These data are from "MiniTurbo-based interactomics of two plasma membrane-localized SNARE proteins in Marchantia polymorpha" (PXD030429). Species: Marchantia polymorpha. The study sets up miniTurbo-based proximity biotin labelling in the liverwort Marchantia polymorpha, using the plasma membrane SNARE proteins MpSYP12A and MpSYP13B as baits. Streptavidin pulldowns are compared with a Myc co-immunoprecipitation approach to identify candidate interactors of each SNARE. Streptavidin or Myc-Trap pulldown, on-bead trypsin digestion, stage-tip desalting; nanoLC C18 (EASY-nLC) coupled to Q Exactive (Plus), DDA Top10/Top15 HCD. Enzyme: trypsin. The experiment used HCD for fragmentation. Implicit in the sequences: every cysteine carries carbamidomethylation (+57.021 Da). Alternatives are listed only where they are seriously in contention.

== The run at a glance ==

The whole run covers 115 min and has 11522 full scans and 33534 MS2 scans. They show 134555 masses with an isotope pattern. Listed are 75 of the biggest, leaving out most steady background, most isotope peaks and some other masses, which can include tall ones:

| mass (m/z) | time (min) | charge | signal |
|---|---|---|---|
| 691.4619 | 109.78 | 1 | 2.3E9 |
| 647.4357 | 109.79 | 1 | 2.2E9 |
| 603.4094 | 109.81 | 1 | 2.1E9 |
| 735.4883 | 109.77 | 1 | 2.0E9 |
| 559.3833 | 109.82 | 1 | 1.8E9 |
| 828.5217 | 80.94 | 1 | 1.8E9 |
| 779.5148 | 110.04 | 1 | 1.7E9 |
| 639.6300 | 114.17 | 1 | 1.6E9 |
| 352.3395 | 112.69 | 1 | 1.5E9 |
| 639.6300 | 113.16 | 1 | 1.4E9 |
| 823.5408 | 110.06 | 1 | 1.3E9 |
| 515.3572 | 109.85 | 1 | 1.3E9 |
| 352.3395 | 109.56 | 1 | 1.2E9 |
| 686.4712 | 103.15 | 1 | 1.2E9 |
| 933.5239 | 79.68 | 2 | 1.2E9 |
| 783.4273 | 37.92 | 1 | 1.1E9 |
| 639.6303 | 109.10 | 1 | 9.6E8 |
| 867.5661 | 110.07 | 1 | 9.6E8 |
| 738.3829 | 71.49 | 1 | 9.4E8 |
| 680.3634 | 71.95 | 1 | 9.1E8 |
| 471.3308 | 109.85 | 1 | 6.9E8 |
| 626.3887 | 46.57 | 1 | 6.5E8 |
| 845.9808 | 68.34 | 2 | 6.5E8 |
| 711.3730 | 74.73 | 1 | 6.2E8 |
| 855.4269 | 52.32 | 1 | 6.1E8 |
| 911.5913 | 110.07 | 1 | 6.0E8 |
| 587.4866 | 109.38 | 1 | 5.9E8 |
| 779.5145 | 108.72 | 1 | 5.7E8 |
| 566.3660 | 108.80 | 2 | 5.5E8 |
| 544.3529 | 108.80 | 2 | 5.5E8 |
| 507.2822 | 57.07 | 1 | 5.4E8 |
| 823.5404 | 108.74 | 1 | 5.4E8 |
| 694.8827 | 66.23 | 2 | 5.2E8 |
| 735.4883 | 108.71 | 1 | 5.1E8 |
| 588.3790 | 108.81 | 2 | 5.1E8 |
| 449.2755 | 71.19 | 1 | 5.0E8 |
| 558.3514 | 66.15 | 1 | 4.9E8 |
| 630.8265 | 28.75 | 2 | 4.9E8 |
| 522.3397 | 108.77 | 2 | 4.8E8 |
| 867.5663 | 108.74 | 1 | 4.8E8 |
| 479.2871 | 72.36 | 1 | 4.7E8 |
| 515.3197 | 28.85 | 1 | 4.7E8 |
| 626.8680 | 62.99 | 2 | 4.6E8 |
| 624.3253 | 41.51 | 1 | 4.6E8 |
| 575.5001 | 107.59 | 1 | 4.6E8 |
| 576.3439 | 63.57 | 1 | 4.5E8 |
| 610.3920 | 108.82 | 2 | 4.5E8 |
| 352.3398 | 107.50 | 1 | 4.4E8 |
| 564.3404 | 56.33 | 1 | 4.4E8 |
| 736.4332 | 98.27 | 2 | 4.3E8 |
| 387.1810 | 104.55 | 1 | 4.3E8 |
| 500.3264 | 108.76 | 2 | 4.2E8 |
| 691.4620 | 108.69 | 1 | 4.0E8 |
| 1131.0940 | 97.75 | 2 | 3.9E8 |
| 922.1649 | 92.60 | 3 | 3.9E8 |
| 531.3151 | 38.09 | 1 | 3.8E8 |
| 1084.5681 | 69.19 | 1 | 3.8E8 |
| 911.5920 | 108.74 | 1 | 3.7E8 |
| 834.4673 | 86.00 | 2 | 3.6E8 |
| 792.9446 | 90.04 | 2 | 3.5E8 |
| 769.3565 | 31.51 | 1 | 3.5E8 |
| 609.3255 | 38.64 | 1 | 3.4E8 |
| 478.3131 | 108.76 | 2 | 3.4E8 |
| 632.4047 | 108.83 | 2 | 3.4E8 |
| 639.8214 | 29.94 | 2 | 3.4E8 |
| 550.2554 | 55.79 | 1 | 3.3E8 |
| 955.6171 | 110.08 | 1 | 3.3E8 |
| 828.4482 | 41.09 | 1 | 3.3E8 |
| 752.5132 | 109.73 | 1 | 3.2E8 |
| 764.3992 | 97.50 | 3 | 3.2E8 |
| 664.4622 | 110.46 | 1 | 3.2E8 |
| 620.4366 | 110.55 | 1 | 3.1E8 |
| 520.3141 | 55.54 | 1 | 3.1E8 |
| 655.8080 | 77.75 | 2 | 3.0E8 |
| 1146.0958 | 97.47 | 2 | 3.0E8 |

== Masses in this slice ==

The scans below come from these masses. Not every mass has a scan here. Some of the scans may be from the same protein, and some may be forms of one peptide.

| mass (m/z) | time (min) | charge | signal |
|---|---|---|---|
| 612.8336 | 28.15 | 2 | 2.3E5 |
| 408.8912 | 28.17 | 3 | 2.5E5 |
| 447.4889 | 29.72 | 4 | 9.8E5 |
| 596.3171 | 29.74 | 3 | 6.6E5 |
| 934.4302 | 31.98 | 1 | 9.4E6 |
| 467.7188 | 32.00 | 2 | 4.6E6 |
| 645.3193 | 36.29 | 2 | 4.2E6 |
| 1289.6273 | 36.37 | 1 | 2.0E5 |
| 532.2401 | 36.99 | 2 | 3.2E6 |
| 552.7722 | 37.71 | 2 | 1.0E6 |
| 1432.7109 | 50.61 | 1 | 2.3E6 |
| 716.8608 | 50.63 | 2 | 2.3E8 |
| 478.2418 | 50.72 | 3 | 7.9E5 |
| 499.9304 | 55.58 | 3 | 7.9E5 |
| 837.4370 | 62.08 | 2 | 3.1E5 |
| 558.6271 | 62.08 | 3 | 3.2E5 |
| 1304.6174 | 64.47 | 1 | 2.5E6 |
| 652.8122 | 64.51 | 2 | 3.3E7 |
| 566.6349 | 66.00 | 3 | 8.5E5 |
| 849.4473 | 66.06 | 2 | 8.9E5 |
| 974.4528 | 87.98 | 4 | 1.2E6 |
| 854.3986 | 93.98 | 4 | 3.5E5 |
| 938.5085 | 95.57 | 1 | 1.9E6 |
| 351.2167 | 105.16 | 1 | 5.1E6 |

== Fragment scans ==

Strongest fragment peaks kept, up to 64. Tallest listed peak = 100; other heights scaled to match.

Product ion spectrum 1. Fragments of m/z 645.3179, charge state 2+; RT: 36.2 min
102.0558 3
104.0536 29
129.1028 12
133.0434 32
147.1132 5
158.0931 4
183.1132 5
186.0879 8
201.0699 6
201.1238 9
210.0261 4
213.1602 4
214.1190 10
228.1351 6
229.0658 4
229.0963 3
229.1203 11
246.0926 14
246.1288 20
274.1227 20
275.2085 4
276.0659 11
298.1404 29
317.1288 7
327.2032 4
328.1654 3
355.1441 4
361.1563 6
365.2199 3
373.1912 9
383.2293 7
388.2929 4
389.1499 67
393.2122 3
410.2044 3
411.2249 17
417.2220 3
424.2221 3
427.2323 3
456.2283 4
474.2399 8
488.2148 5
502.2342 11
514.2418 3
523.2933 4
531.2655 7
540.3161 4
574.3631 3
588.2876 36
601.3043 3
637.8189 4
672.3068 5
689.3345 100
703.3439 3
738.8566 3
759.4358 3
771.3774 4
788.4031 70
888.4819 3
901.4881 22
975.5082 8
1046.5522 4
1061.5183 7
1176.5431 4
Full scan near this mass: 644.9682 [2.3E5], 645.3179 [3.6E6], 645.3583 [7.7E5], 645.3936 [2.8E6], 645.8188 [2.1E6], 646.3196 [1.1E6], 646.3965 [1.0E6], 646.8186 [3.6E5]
Marked peaks: {"417.2220": "y4", "531.2655": "y5 +N", "588.2876": "y6 +G", "689.3345": "y7 +T", "788.4031": "y8 +V", "901.4881": "y9 +L", "1061.5183": "y10 +C", "1176.5431": "y11 +D", "229.1203": "b2 +LD", "389.1499": "b3 +C", "502.2342": "b4 +L", "601.3043": "b5 +V", "186.0879": "y2-H2O", "514.2418": "y5-NH3", "672.3068": "y7-NH3", "771.3774": "y8-NH3", "201.1238": "a2", "361.1563": "a3", "474.2399": "a4", "213.1602": "internal LV", "246.1288": "internal CL-CO", "274.1227": "internal CL", "276.0659": "internal DC", "373.1912": "internal CLV", "133.0434": "immonium C(cam)"}
Suggested sequence: LDCLVTGNRGQG - 99%
Protein: UspA domain-containing protein (AXG93_3817s1360, A0A176W1T9)

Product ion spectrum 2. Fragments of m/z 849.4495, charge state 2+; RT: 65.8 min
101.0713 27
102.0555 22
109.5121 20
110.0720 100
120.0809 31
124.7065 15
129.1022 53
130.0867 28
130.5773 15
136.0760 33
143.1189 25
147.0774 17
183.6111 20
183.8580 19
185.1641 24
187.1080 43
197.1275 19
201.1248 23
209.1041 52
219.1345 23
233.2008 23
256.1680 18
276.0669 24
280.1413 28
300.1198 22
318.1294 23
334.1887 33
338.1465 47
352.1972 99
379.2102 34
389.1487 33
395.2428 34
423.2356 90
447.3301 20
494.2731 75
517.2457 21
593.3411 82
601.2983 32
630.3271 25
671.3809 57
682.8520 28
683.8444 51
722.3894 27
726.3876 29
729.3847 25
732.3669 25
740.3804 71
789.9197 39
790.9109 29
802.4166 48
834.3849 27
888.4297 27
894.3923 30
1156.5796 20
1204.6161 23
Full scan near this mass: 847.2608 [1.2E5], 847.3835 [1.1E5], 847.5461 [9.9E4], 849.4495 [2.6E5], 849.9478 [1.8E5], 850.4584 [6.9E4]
Marked peaks: {"219.1345": "y2 +VT", "1204.6161": "y10", "352.1972": "b3 +LTH", "423.2356": "b4 +A", "494.2731": "b5 +A", "593.3411": "b6 +V", "722.3894": "b7 +E", "683.8444": "b12++", "740.3804": "b13++ +L", "789.9197": "b14++ +V", "102.0555": "y1-H2O", "201.1248": "y2-H2O", "197.1275": "b2-H2O", "334.1887": "b3-H2O", "395.2428": "a4", "209.1041": "internal HA", "276.0669": "internal DC", "280.1413": "internal HAA", "379.2102": "internal HAAV", "389.1487": "internal LDC", "517.2457": "internal KLDC", "101.0713": "immonium Q", "110.0720": "immonium H"}
Suggested sequence: LTHAAVEQKLDCLVT - 99%
Protein: UspA domain-containing protein (AXG93_3817s1360, A0A176W1T9)

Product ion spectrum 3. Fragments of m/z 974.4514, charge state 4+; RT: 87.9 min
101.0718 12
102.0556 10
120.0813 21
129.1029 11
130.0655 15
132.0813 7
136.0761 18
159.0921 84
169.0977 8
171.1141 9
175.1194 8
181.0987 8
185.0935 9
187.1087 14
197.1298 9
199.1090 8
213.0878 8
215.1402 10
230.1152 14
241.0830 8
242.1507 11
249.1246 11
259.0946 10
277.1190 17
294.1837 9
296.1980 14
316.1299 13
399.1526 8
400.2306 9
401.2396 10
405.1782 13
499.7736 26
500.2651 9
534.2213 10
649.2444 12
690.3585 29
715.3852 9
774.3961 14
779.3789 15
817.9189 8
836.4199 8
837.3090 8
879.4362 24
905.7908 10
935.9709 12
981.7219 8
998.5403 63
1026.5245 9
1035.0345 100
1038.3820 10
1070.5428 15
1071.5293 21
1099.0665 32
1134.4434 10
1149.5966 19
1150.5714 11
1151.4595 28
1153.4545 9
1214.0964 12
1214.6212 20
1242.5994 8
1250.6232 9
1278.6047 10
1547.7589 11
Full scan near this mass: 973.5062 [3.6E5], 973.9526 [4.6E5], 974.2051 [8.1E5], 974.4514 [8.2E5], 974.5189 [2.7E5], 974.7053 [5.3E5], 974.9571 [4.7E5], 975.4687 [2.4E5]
Marked peaks: {"175.1194": "y1 +R", "500.2651": "y4 +THS", "715.3852": "y6 +SK", "998.5403": "y9 +PSV", "499.7736": "y9++", "1242.5994": "y11 +ED", "779.3789": "y14++ +SDL", "879.4362": "y16++ +SL", "935.9709": "y17++ +I", "1035.0345": "y19++ +PT", "690.3585": "y19+++", "1070.5428": "y20++ +A", "1099.0665": "y21++ +G", "1149.5966": "y22++ +T", "1214.0964": "y23++ +E", "1278.6047": "y24++ +E", "277.1190": "b2 +FE", "405.1782": "b3 +Q", "534.2213": "b4 +E", "649.2444": "b5 +D", "837.3090": "b7 +GM", "1038.3820": "b9 +SN", "1151.4595": "b10 +L", "1026.5245": "y19-NH3++", "1134.4434": "b10-NH3", "249.1246": "a2", "169.0977": "internal AP", "171.1141": "internal PT-CO", "181.0987": "internal PT-H2O", "185.0935": "internal PS", "187.1087": "internal SV", "197.1298": "internal TI-H2O", "199.1090": "internal PT", "213.0878": "internal DP", "215.1402": "internal TI", "230.1152": "internal TGA", "241.0830": "internal EE-H2O", "259.0946": "internal EE", "316.1299": "internal WE", "401.2396": "internal ISLS", "101.0718": "immonium Q", "102.0556": "immonium E", "120.0813": "immonium F", "159.0921": "immonium W"}
Suggested sequence: FEQEDGMSNLWEETGAPTISLSDLEDPSVSKTHSR at M+2 - 98%
Protein: UspA domain-containing protein (AXG93_3817s1360, A0A176W1T9)

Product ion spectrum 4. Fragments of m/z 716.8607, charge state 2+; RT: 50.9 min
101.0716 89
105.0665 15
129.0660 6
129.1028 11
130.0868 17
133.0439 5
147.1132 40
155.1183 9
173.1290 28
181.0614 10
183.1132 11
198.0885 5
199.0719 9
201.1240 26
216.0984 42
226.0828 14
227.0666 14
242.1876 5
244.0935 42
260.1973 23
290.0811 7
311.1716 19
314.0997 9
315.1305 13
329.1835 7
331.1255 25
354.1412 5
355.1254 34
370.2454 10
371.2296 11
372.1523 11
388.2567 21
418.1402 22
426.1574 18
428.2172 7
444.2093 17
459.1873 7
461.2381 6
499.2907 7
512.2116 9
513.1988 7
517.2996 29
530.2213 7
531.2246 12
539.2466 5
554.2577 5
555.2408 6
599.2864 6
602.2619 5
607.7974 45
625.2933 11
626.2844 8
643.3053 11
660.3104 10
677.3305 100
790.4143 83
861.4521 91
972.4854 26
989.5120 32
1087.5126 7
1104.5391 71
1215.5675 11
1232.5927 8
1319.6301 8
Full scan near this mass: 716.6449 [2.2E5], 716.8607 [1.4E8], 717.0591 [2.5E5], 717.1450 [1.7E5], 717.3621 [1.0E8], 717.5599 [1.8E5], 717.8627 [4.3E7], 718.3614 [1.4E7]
Marked peaks: {"147.1132": "y1 +K", "260.1973": "y2 +L", "388.2567": "y3 +Q", "517.2996": "y4 +E", "677.3305": "y5 +C", "790.4143": "y6 +L", "861.4521": "y7 +A", "989.5120": "y8 +Q", "1104.5391": "y9 +D", "1232.5927": "y10 +Q", "1319.6301": "y11 +S", "201.1240": "b2 +LS", "329.1835": "b3 +Q", "444.2093": "b4 +D", "643.3053": "b6 +QA", "129.1028": "y1-H2O", "130.0868": "y1-NH3", "242.1876": "y2-H2O", "370.2454": "y3-H2O", "371.2296": "y3-NH3", "499.2907": "y4-H2O", "972.4854": "y8-NH3", "1087.5126": "y9-NH3", "1215.5675": "y10-NH3", "607.7974": "y10-H2O++", "183.1132": "b2-H2O", "311.1716": "b3-H2O", "554.2577": "b5-H2O", "555.2408": "b5-NH3", "625.2933": "b6-H2O", "626.2844": "b6-NH3", "173.1290": "a2", "198.0885": "internal SQ-H2O", "216.0984": "internal SQ", "244.0935": "internal QD", "290.0811": "internal CE", "315.1305": "internal DQA", "331.1255": "internal SQD", "372.1523": "internal QDQ", "418.1402": "internal CEQ", "428.2172": "internal DQAL", "459.1873": "internal SQDQ", "531.2246": "internal LCEQ", "101.0716": "immonium Q", "133.0439": "immonium C(cam)"}
Suggested sequence: LSQDQALCEQLK - 99%
Protein: UspA domain-containing protein (AXG93_3817s1360, A0A176W1T9)

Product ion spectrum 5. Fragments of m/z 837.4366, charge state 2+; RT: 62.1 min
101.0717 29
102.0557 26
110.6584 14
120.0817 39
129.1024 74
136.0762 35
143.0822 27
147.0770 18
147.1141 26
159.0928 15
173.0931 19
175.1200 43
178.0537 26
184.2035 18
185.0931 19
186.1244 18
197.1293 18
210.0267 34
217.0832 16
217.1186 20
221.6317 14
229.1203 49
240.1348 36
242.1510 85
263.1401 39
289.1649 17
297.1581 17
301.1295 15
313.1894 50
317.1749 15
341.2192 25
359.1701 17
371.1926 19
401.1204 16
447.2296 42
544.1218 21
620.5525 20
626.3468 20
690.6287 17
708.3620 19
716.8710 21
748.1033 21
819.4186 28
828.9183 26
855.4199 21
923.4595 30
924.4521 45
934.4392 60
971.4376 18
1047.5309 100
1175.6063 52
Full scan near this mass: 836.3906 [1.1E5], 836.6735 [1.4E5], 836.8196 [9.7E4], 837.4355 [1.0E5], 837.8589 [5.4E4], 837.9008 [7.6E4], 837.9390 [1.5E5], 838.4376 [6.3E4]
Marked peaks: {"175.1200": "y1 +R", "289.1649": "y2 +N", "447.2296": "y4 +TG", "819.4186": "y7 +CLV", "934.4392": "y8 +D", "1047.5309": "y9 +L", "1175.6063": "y10 +K", "716.8710": "y12++ +EQ", "143.0822": "b2 +AA", "242.1510": "b3 +V", "371.1926": "b4 +E", "708.3620": "y12-NH3++", "828.9183": "precursor-NH3++", "101.0717": "immonium Q", "102.0557": "immonium E"}
Suggested sequence: AAVEQKLDCLVTGNR - 99%
Protein: UspA domain-containing protein (AXG93_3817s1360, A0A176W1T9)

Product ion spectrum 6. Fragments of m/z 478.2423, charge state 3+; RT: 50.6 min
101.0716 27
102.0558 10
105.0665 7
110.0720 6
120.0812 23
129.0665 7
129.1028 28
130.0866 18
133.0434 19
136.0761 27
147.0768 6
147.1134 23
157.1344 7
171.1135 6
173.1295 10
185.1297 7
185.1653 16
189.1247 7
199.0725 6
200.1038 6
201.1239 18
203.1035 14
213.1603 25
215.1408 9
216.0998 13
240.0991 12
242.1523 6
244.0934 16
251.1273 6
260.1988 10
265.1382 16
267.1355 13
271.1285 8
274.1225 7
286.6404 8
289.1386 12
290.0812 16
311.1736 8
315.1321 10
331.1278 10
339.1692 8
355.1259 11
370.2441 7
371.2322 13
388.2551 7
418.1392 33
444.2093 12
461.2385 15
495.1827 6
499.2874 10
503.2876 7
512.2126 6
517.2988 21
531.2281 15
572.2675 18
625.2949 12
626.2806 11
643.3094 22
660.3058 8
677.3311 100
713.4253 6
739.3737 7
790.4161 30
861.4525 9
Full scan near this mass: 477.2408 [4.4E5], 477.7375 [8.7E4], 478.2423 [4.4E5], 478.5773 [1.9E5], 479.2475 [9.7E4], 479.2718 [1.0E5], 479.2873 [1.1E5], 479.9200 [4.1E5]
The same neutral mass as scan 4, in a different charge state and at about the same time. The peaks in common include scan 4's b6, y1, y2, y3, y4, y5, y6 and y7.
Marked peaks: {"147.1134": "y1 +K", "260.1988": "y2 +L", "388.2551": "y3 +Q", "517.2988": "y4 +E", "677.3311": "y5 +C", "339.1692": "y5++", "790.4161": "y6 +L", "861.4525": "y7 +A", "201.1239": "b2 +LS", "444.2093": "b4 +QD", "572.2675": "b5 +Q", "643.3094": "b6 +A", "129.1028": "y1-H2O", "130.0866": "y1-NH3", "370.2441": "y3-H2O", "371.2322": "y3-NH3", "499.2874": "y4-H2O", "311.1736": "b3-H2O", "625.2949": "b6-H2O", "626.2806": "b6-NH3", "173.1295": "a2", "157.1344": "internal AL-CO", "185.1297": "internal AL", "200.1038": "internal QA", "216.0998": "internal SQ", "242.1523": "internal QL", "244.0934": "internal QD", "274.1225": "internal LC", "290.0812": "internal CE", "315.1321": "internal DQA", "331.1278": "internal SQD", "418.1392": "internal CEQ", "531.2281": "internal LCEQ", "101.0716": "immonium Q", "102.0558": "immonium E", "133.0434": "immonium C(cam)"}
Suggested sequence: LSQDQALCEQLK - 99%
Protein: UspA domain-containing protein (AXG93_3817s1360, A0A176W1T9)

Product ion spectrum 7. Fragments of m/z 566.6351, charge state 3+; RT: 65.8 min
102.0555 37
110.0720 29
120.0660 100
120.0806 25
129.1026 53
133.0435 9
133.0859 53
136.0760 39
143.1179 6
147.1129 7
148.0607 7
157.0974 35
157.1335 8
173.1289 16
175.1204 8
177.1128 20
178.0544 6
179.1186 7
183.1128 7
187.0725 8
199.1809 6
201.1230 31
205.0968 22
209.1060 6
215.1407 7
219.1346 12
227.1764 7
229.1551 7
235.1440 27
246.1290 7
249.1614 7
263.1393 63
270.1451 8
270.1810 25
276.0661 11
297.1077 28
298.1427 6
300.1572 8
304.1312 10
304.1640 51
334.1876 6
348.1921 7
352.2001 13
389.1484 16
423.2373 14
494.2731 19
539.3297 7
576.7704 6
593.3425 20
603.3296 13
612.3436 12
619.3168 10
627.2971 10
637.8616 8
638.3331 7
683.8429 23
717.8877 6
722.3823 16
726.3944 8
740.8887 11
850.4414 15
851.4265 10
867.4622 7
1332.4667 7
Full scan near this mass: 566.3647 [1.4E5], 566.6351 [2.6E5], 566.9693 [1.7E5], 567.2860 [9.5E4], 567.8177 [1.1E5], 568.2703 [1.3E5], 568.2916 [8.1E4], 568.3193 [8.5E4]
The same neutral mass as scan 2, in a different charge state and at about the same time. Shared peaks include that scan's b3, b4, b5, b6, b7, b12++ and y2.
Marked peaks: {"120.0660": "y1 +T", "219.1346": "y2 +V", "638.3331": "y11++", "215.1407": "b2 +LT", "352.2001": "b3 +H", "423.2373": "b4 +A", "494.2731": "b5 +A", "593.3425": "b6 +V", "722.3823": "b7 +E", "850.4414": "b8 +Q", "683.8429": "b12++", "102.0555": "y1-H2O", "201.1230": "y2-H2O", "334.1876": "b3-H2O", "300.1572": "internal AVE", "389.1484": "internal LDC", "110.0720": "immonium H", "133.0435": "immonium C(cam)"}
Suggested sequence: LTHAAVEQKLDCLVT - 99%
Protein: UspA domain-containing protein (AXG93_3817s1360, A0A176W1T9)

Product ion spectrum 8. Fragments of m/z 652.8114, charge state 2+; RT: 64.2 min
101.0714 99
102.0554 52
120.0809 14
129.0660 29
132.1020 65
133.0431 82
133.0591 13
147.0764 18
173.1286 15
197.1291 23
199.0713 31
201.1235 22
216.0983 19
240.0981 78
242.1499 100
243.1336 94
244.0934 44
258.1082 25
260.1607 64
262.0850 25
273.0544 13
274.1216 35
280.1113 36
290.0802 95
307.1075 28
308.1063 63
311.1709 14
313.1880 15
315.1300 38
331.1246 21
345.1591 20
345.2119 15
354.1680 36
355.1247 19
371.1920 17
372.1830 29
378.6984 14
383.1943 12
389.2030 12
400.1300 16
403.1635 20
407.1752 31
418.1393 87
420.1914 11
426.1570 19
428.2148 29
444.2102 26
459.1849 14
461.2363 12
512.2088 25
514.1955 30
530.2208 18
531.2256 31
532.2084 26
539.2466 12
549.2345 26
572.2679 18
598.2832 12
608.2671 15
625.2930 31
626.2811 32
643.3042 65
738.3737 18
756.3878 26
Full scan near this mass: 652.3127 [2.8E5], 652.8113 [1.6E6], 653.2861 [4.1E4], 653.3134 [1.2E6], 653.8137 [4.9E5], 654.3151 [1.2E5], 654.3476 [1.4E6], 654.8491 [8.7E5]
Compared with scan 6, this peptide measures about 128.10 Da lighter. Recurring here: that scan's b2, b4, b5 and b6. Shifted by that mass: scan 6's y2 to 132.1020 (y1 here), y3 to 260.1607 (y2 here), y4 to 389.2030 (y3 here), y5 to 549.2345 (y4 here).
Marked peaks: {"132.1020": "y1 +L", "260.1607": "y2 +Q", "389.2030": "y3 +E", "549.2345": "y4 +C", "201.1235": "b2 +LS", "444.2102": "b4 +QD", "572.2679": "b5 +Q", "643.3042": "b6 +A", "756.3878": "b7 +L", "242.1499": "y2-H2O", "243.1336": "y2-NH3", "371.1920": "y3-H2O", "531.2256": "y4-H2O", "532.2084": "y4-NH3", "311.1709": "b3-H2O", "625.2930": "b6-H2O", "626.2811": "b6-NH3", "738.3737": "b7-H2O", "173.1286": "a2", "313.1880": "internal QAL", "315.1300": "internal DQA", "331.1246": "internal SQD", "345.1591": "internal ALC", "400.1300": "internal CEQ-H2O", "403.1635": "internal LCE", "418.1393": "internal CEQ", "428.2148": "internal DQAL", "459.1849": "internal SQDQ", "101.0714": "immonium Q", "102.0554": "immonium E", "133.0431": "immonium C(cam)"}
Suggested sequence: LSQDQALCEQL - 99%
Protein: UspA domain-containing protein (AXG93_3817s1360, A0A176W1T9)

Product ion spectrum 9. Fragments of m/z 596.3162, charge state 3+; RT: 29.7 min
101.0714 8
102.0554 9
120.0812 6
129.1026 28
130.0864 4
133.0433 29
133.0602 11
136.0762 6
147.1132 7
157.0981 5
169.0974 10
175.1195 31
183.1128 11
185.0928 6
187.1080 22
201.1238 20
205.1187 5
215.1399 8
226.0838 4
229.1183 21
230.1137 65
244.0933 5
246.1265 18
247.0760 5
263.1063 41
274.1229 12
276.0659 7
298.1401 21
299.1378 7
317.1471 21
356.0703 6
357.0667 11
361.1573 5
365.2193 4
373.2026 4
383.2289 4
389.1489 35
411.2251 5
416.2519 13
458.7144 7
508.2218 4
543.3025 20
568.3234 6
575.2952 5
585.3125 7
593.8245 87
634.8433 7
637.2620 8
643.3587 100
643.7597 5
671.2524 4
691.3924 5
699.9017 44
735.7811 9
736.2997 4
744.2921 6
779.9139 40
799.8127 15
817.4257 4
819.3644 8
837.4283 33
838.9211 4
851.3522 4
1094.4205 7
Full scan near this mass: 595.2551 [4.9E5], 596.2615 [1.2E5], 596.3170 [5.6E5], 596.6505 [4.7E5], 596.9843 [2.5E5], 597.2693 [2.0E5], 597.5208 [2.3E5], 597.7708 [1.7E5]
Marked peaks: {"175.1195": "y1 +R", "543.3025": "y10++", "593.8245": "y11++ +T", "643.3587": "y12++ +V", "699.9017": "y13++ +L", "779.9139": "y14++ +C", "837.4283": "y15++ +D", "229.1183": "b2 +LD", "389.1489": "b3 +C", "585.3125": "y11-NH3++", "634.8433": "y12-NH3++", "691.3924": "y13-NH3++", "201.1238": "a2", "361.1573": "a3", "246.1265": "internal CL-CO", "274.1229": "internal CL", "276.0659": "internal DC", "101.0714": "immonium Q", "133.0433": "immonium C(cam)"}
Suggested sequence: LDCLVTGNRGQGNVKR - 90%
Protein: UspA domain-containing protein (AXG93_3817s1360, A0A176W1T9)

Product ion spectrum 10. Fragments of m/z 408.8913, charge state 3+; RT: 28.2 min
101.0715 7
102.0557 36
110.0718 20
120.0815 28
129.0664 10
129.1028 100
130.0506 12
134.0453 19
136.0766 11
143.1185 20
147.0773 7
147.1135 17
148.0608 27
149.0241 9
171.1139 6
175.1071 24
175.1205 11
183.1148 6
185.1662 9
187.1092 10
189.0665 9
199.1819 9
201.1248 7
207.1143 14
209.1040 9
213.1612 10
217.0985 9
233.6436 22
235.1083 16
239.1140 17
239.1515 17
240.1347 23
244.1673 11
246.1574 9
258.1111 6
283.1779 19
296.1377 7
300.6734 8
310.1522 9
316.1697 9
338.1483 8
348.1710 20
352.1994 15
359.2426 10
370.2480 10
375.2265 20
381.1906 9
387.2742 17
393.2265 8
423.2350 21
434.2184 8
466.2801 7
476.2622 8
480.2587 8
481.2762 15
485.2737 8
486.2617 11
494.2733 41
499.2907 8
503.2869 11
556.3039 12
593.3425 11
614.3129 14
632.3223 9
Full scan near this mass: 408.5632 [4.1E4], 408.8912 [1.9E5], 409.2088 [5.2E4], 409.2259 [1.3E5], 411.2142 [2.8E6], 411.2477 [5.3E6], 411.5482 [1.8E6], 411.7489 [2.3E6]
Against scan 7, the neutral mass is about 473.23 Da lighter. The peaks in common include scan 7's b3, b4, b5 and b6.
Marked peaks: {"134.0453": "y1 +D", "375.2265": "y3 +KL", "503.2869": "y4 +Q", "632.3223": "y5 +E", "352.1994": "b3 +LTH", "423.2350": "b4 +A", "494.2733": "b5 +A", "593.3425": "b6 +V", "485.2737": "y4-H2O", "486.2617": "y4-NH3", "614.3129": "y5-H2O", "476.2622": "b5-H2O", "466.2801": "a5", "310.1522": "internal THA", "370.2480": "internal QKL", "381.1906": "internal THAA", "499.2907": "internal EQKL", "101.0715": "immonium Q", "102.0557": "immonium E", "110.0718": "immonium H"}
Suggested sequence: LTHAAVEQKLD - 99%
Protein: UspA domain-containing protein (AXG93_3817s1360, A0A176W1T9)

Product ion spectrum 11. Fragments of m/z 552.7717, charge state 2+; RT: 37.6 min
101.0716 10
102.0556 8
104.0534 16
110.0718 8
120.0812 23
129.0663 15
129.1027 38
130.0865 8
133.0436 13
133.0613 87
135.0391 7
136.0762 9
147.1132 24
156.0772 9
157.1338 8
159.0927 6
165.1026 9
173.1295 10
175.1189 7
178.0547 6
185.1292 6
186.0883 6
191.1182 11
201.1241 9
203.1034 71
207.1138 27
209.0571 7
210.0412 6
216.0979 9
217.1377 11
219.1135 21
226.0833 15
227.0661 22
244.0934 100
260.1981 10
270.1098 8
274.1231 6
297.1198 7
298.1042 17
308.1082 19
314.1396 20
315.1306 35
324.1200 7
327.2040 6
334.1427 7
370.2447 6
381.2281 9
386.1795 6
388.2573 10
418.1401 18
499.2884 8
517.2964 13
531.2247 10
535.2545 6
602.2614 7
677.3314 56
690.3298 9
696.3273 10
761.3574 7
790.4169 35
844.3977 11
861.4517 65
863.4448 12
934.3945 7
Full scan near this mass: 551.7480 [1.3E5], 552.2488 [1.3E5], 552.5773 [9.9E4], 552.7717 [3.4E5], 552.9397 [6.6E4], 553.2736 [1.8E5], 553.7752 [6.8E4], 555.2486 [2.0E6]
Relative to scan 6, this peptide measures about 328.18 Da lighter. Shared peaks include scan 6's y1, y2, y3, y4, y5, y6 and y7. Shifted by that mass: scan 6's b5 to 244.0934 (b2 here), b6 to 315.1306 (b3 here).
Marked peaks: {"147.1132": "y1 +K", "260.1981": "y2 +L", "388.2573": "y3 +Q", "517.2964": "y4 +E", "677.3314": "y5 +C", "790.4169": "y6 +L", "861.4517": "y7 +A", "244.0934": "b2 +DQ", "315.1306": "b3 +A", "129.1027": "y1-H2O", "130.0865": "y1-NH3", "370.2447": "y3-H2O", "499.2884": "y4-H2O", "226.0833": "b2-H2O", "227.0661": "b2-NH3", "297.1198": "b3-H2O", "298.1042": "b3-NH3", "216.0979": "a2", "418.1401": "internal CEQ", "531.2247": "internal LCEQ", "101.0716": "immonium Q", "102.0556": "immonium E", "133.0436": "immonium C(cam)"}
Suggested sequence: DQALCEQLK - 99%
Protein: UspA domain-containing protein (AXG93_3817s1360, A0A176W1T9)

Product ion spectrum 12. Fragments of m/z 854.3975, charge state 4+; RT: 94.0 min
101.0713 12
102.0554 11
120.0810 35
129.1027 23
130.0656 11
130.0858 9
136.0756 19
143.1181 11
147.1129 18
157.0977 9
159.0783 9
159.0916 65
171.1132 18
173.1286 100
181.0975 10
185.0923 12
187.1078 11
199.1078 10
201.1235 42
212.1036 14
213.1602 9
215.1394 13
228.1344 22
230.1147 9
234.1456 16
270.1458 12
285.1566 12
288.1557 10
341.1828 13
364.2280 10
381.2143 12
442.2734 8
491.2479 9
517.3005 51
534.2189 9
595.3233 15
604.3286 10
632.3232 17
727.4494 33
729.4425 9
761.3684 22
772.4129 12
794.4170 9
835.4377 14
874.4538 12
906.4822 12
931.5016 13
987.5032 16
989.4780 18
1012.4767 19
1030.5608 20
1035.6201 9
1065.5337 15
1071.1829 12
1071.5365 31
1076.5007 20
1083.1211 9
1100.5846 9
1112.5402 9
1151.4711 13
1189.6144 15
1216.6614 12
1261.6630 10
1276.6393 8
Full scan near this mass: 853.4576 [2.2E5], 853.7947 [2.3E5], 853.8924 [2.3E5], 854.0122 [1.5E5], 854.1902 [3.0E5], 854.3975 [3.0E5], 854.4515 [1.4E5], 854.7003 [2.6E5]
Marked peaks: {"147.1129": "y1 +K", "234.1456": "y2 +S", "517.3005": "y5 +PSV", "632.3232": "y6 +D", "761.3684": "y7 +E", "874.4538": "y8 +L", "989.4780": "y9 +D", "1076.5007": "y10 +S", "1189.6144": "y11 +L", "1276.6393": "y12 +S", "794.4170": "y15++ +PTI", "534.2189": "b4", "1151.4711": "b10", "129.1027": "y1-H2O", "130.0858": "y1-NH3", "212.1036": "internal TGA-H2O", "230.1147": "internal TGA", "270.1458": "internal APT", "288.1557": "internal SLS", "101.0713": "immonium Q", "102.0554": "immonium E", "120.0810": "immonium F", "159.0916": "immonium W"}
Suggested sequence: FEQEDGMSNLWEETGAPTISLSDLEDPSVSK at M+3 - 90%
Protein: UspA domain-containing protein (AXG93_3817s1360, A0A176W1T9)

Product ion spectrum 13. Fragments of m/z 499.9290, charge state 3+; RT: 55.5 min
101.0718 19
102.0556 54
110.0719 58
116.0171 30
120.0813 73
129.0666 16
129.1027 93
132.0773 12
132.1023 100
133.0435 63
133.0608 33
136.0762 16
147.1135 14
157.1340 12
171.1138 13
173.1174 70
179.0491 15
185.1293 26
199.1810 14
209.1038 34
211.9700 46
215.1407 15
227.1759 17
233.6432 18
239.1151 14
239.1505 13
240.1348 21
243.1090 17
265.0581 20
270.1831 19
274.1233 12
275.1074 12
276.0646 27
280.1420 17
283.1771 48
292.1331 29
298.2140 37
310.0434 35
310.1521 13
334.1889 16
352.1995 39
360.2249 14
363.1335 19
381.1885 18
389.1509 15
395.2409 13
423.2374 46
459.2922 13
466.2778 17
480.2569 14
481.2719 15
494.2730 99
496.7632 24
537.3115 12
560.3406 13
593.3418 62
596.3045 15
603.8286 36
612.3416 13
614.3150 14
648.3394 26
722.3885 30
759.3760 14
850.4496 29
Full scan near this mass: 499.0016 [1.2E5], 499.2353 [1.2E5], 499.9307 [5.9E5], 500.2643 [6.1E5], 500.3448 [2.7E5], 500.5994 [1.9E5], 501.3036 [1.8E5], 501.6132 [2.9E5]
Against scan 7, this peptide measures about 200.12 Da lighter. Recurring here: scan 7's b2, b3, b4, b5, b6, b7 and b8.
Marked peaks: {"132.1023": "y1 +L", "292.1331": "y2 +C", "648.3394": "y5 +KLD", "215.1407": "b2 +LT", "352.1995": "b3 +H", "423.2374": "b4 +A", "494.2730": "b5 +A", "593.3418": "b6 +V", "722.3885": "b7 +E", "850.4496": "b8 +Q", "603.8286": "b11++ +KLD", "274.1233": "y2-H2O", "389.1509": "y3-H2O", "759.3760": "y6-NH3", "334.1889": "b3-H2O", "537.3115": "b10-H2O++", "395.2409": "a4", "466.2778": "a5", "280.1420": "internal HAA", "310.1521": "internal THA", "381.1885": "internal THAA", "101.0718": "immonium Q", "102.0556": "immonium E", "110.0719": "immonium H", "133.0435": "immonium C(cam)"}
Suggested sequence: LTHAAVEQKLDCL - 99%
Protein: UspA domain-containing protein (AXG93_3817s1360, A0A176W1T9)

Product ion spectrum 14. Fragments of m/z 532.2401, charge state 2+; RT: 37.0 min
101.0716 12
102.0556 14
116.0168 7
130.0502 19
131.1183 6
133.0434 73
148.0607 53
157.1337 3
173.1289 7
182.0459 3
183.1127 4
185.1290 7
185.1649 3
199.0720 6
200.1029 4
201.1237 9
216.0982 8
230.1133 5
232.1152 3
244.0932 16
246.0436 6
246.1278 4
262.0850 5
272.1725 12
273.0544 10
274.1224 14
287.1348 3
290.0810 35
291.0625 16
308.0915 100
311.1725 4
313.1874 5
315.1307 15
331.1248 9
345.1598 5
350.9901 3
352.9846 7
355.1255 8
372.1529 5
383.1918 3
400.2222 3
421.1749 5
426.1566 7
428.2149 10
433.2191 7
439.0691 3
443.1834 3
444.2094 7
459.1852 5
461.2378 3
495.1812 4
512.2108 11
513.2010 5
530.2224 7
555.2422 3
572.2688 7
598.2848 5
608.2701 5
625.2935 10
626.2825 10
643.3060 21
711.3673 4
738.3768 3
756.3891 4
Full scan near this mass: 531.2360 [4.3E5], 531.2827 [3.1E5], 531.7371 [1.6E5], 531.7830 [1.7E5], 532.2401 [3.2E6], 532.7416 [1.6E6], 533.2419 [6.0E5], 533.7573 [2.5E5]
Relative to scan 8, this peptide measures about 241.14 Da lighter. Shared peaks include that scan's b2, b4, b5, b6 and b7. Moved by the same mass: scan 8's y3 to 148.0607 (y1 here), y4 to 308.0915 (y2 here).
Marked peaks: {"148.0607": "y1 +E", "308.0915": "y2 +C", "421.1749": "y3 +L", "201.1237": "b2 +LS", "444.2094": "b4 +QD", "572.2688": "b5 +Q", "643.3060": "b6 +A", "756.3891": "b7 +L", "130.0502": "y1-H2O", "290.0810": "y2-H2O", "183.1127": "b2-H2O", "311.1725": "b3-H2O", "555.2422": "b5-NH3", "625.2935": "b6-H2O", "626.2825": "b6-NH3", "738.3768": "b7-H2O", "173.1289": "a2", "157.1337": "internal AL-CO", "185.1290": "internal AL", "200.1029": "internal QA", "216.0982": "internal SQ", "244.0932": "internal QD", "246.1278": "internal LC-CO", "274.1224": "internal LC", "313.1874": "internal QAL", "315.1307": "internal DQA", "331.1248": "internal SQD", "345.1598": "internal ALC", "372.1529": "internal QDQ", "428.2149": "internal DQAL", "459.1852": "internal SQDQ", "101.0716": "immonium Q", "102.0556": "immonium E", "133.0434": "immonium C(cam)"}
Suggested sequence: LSQDQALCE - 99%
Protein: UspA domain-containing protein (AXG93_3817s1360, A0A176W1T9)

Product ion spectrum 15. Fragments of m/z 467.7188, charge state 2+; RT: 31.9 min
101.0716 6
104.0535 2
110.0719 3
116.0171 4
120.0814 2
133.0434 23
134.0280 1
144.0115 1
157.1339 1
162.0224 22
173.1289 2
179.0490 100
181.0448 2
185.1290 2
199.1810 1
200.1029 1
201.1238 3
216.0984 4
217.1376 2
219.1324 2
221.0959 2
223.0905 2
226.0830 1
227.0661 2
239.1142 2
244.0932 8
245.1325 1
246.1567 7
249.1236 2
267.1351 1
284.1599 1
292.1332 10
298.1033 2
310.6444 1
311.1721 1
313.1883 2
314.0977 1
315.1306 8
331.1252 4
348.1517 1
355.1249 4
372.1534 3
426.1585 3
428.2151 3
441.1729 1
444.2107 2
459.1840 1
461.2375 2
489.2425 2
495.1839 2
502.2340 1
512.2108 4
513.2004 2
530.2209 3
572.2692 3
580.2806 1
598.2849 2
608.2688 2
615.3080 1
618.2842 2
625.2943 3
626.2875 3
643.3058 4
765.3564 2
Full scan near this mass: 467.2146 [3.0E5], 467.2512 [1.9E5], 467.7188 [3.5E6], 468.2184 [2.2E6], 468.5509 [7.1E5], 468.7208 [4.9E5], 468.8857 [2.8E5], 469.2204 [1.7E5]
Relative to scan 14, the neutral mass is about 129.04 Da lighter. Shared peaks include scan 14's b2, b4, b5 and b6. Shifted by that mass: scan 14's y2 to 179.0490 (y1 here), y3 to 292.1332 (y2 here).
Marked peaks: {"179.0490": "y1 +C", "292.1332": "y2 +L", "201.1238": "b2 +LS", "444.2107": "b4 +QD", "572.2692": "b5 +Q", "643.3058": "b6 +A", "311.1721": "b3-H2O", "625.2943": "b6-H2O", "173.1289": "a2", "615.3080": "a6", "157.1339": "internal AL-CO", "185.1290": "internal AL", "200.1029": "internal QA", "216.0984": "internal SQ", "244.0932": "internal QD", "313.1883": "internal QAL", "315.1306": "internal DQA", "331.1252": "internal SQD", "372.1534": "internal QDQ", "428.2151": "internal DQAL", "459.1840": "internal SQDQ", "101.0716": "immonium Q", "133.0434": "immonium C(cam)"}
Suggested sequence: LSQDQALC - 98%
Protein: UspA domain-containing protein (AXG93_3817s1360, A0A176W1T9)

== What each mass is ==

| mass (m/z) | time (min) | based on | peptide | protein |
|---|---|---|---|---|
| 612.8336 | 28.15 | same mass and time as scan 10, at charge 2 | LTHAAVEQKLD | UspA domain-containing protein (A0A176W1T9) |
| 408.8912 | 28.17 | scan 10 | LTHAAVEQKLD | UspA domain-containing protein (A0A176W1T9) |
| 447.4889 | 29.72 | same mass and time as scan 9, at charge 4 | LDCLVTGNRGQGNVKR | UspA domain-containing protein (A0A176W1T9) |
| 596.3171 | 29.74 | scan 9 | LDCLVTGNRGQGNVKR | UspA domain-containing protein (A0A176W1T9) |
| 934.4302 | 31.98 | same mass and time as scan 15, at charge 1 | LSQDQALC | UspA domain-containing protein (A0A176W1T9) |
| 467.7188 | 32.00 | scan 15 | LSQDQALC | UspA domain-containing protein (A0A176W1T9) |
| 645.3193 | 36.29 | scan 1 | LDCLVTGNRGQG | UspA domain-containing protein (A0A176W1T9) |
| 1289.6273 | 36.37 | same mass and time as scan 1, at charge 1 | LDCLVTGNRGQG | UspA domain-containing protein (A0A176W1T9) |
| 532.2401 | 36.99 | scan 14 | LSQDQALCE | UspA domain-containing protein (A0A176W1T9) |
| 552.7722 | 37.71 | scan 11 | DQALCEQLK | UspA domain-containing protein (A0A176W1T9) |
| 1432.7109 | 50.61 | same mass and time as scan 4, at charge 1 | LSQDQALCEQLK | UspA domain-containing protein (A0A176W1T9) |
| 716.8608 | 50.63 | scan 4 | LSQDQALCEQLK | UspA domain-containing protein (A0A176W1T9) |
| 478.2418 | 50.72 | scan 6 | LSQDQALCEQLK | UspA domain-containing protein (A0A176W1T9) |
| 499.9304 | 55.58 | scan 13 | LTHAAVEQKLDCL | UspA domain-containing protein (A0A176W1T9) |
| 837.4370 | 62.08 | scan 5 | AAVEQKLDCLVTGNR | UspA domain-containing protein (A0A176W1T9) |
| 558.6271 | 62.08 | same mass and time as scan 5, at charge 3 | AAVEQKLDCLVTGNR | UspA domain-containing protein (A0A176W1T9) |
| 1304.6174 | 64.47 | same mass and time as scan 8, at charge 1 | LSQDQALCEQL | UspA domain-containing protein (A0A176W1T9) |
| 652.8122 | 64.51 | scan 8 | LSQDQALCEQL | UspA domain-containing protein (A0A176W1T9) |
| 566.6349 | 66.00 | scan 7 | LTHAAVEQKLDCLVT | UspA domain-containing protein (A0A176W1T9) |
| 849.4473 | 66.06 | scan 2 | LTHAAVEQKLDCLVT | UspA domain-containing protein (A0A176W1T9) |
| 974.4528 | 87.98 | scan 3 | FEQEDGMSNLWEETGAPTISLSDLEDPSVSKTHSR at M+2 | UspA domain-containing protein (A0A176W1T9) |
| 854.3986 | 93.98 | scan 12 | FEQEDGMSNLWEETGAPTISLSDLEDPSVSK at M+3 | UspA domain-containing protein (A0A176W1T9) |
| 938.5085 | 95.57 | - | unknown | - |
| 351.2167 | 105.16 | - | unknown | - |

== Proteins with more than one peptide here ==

- Scans 1, 2, 3, 4, 5, 6, 7, 8, 9, 10, 11, 12, 13, 14 and 15: 13 peptides of UspA domain-containing protein (AXG93_3817s1360, A0A176W1T9). These scans cover residues 192-238 and 261-285 of its 313 residues.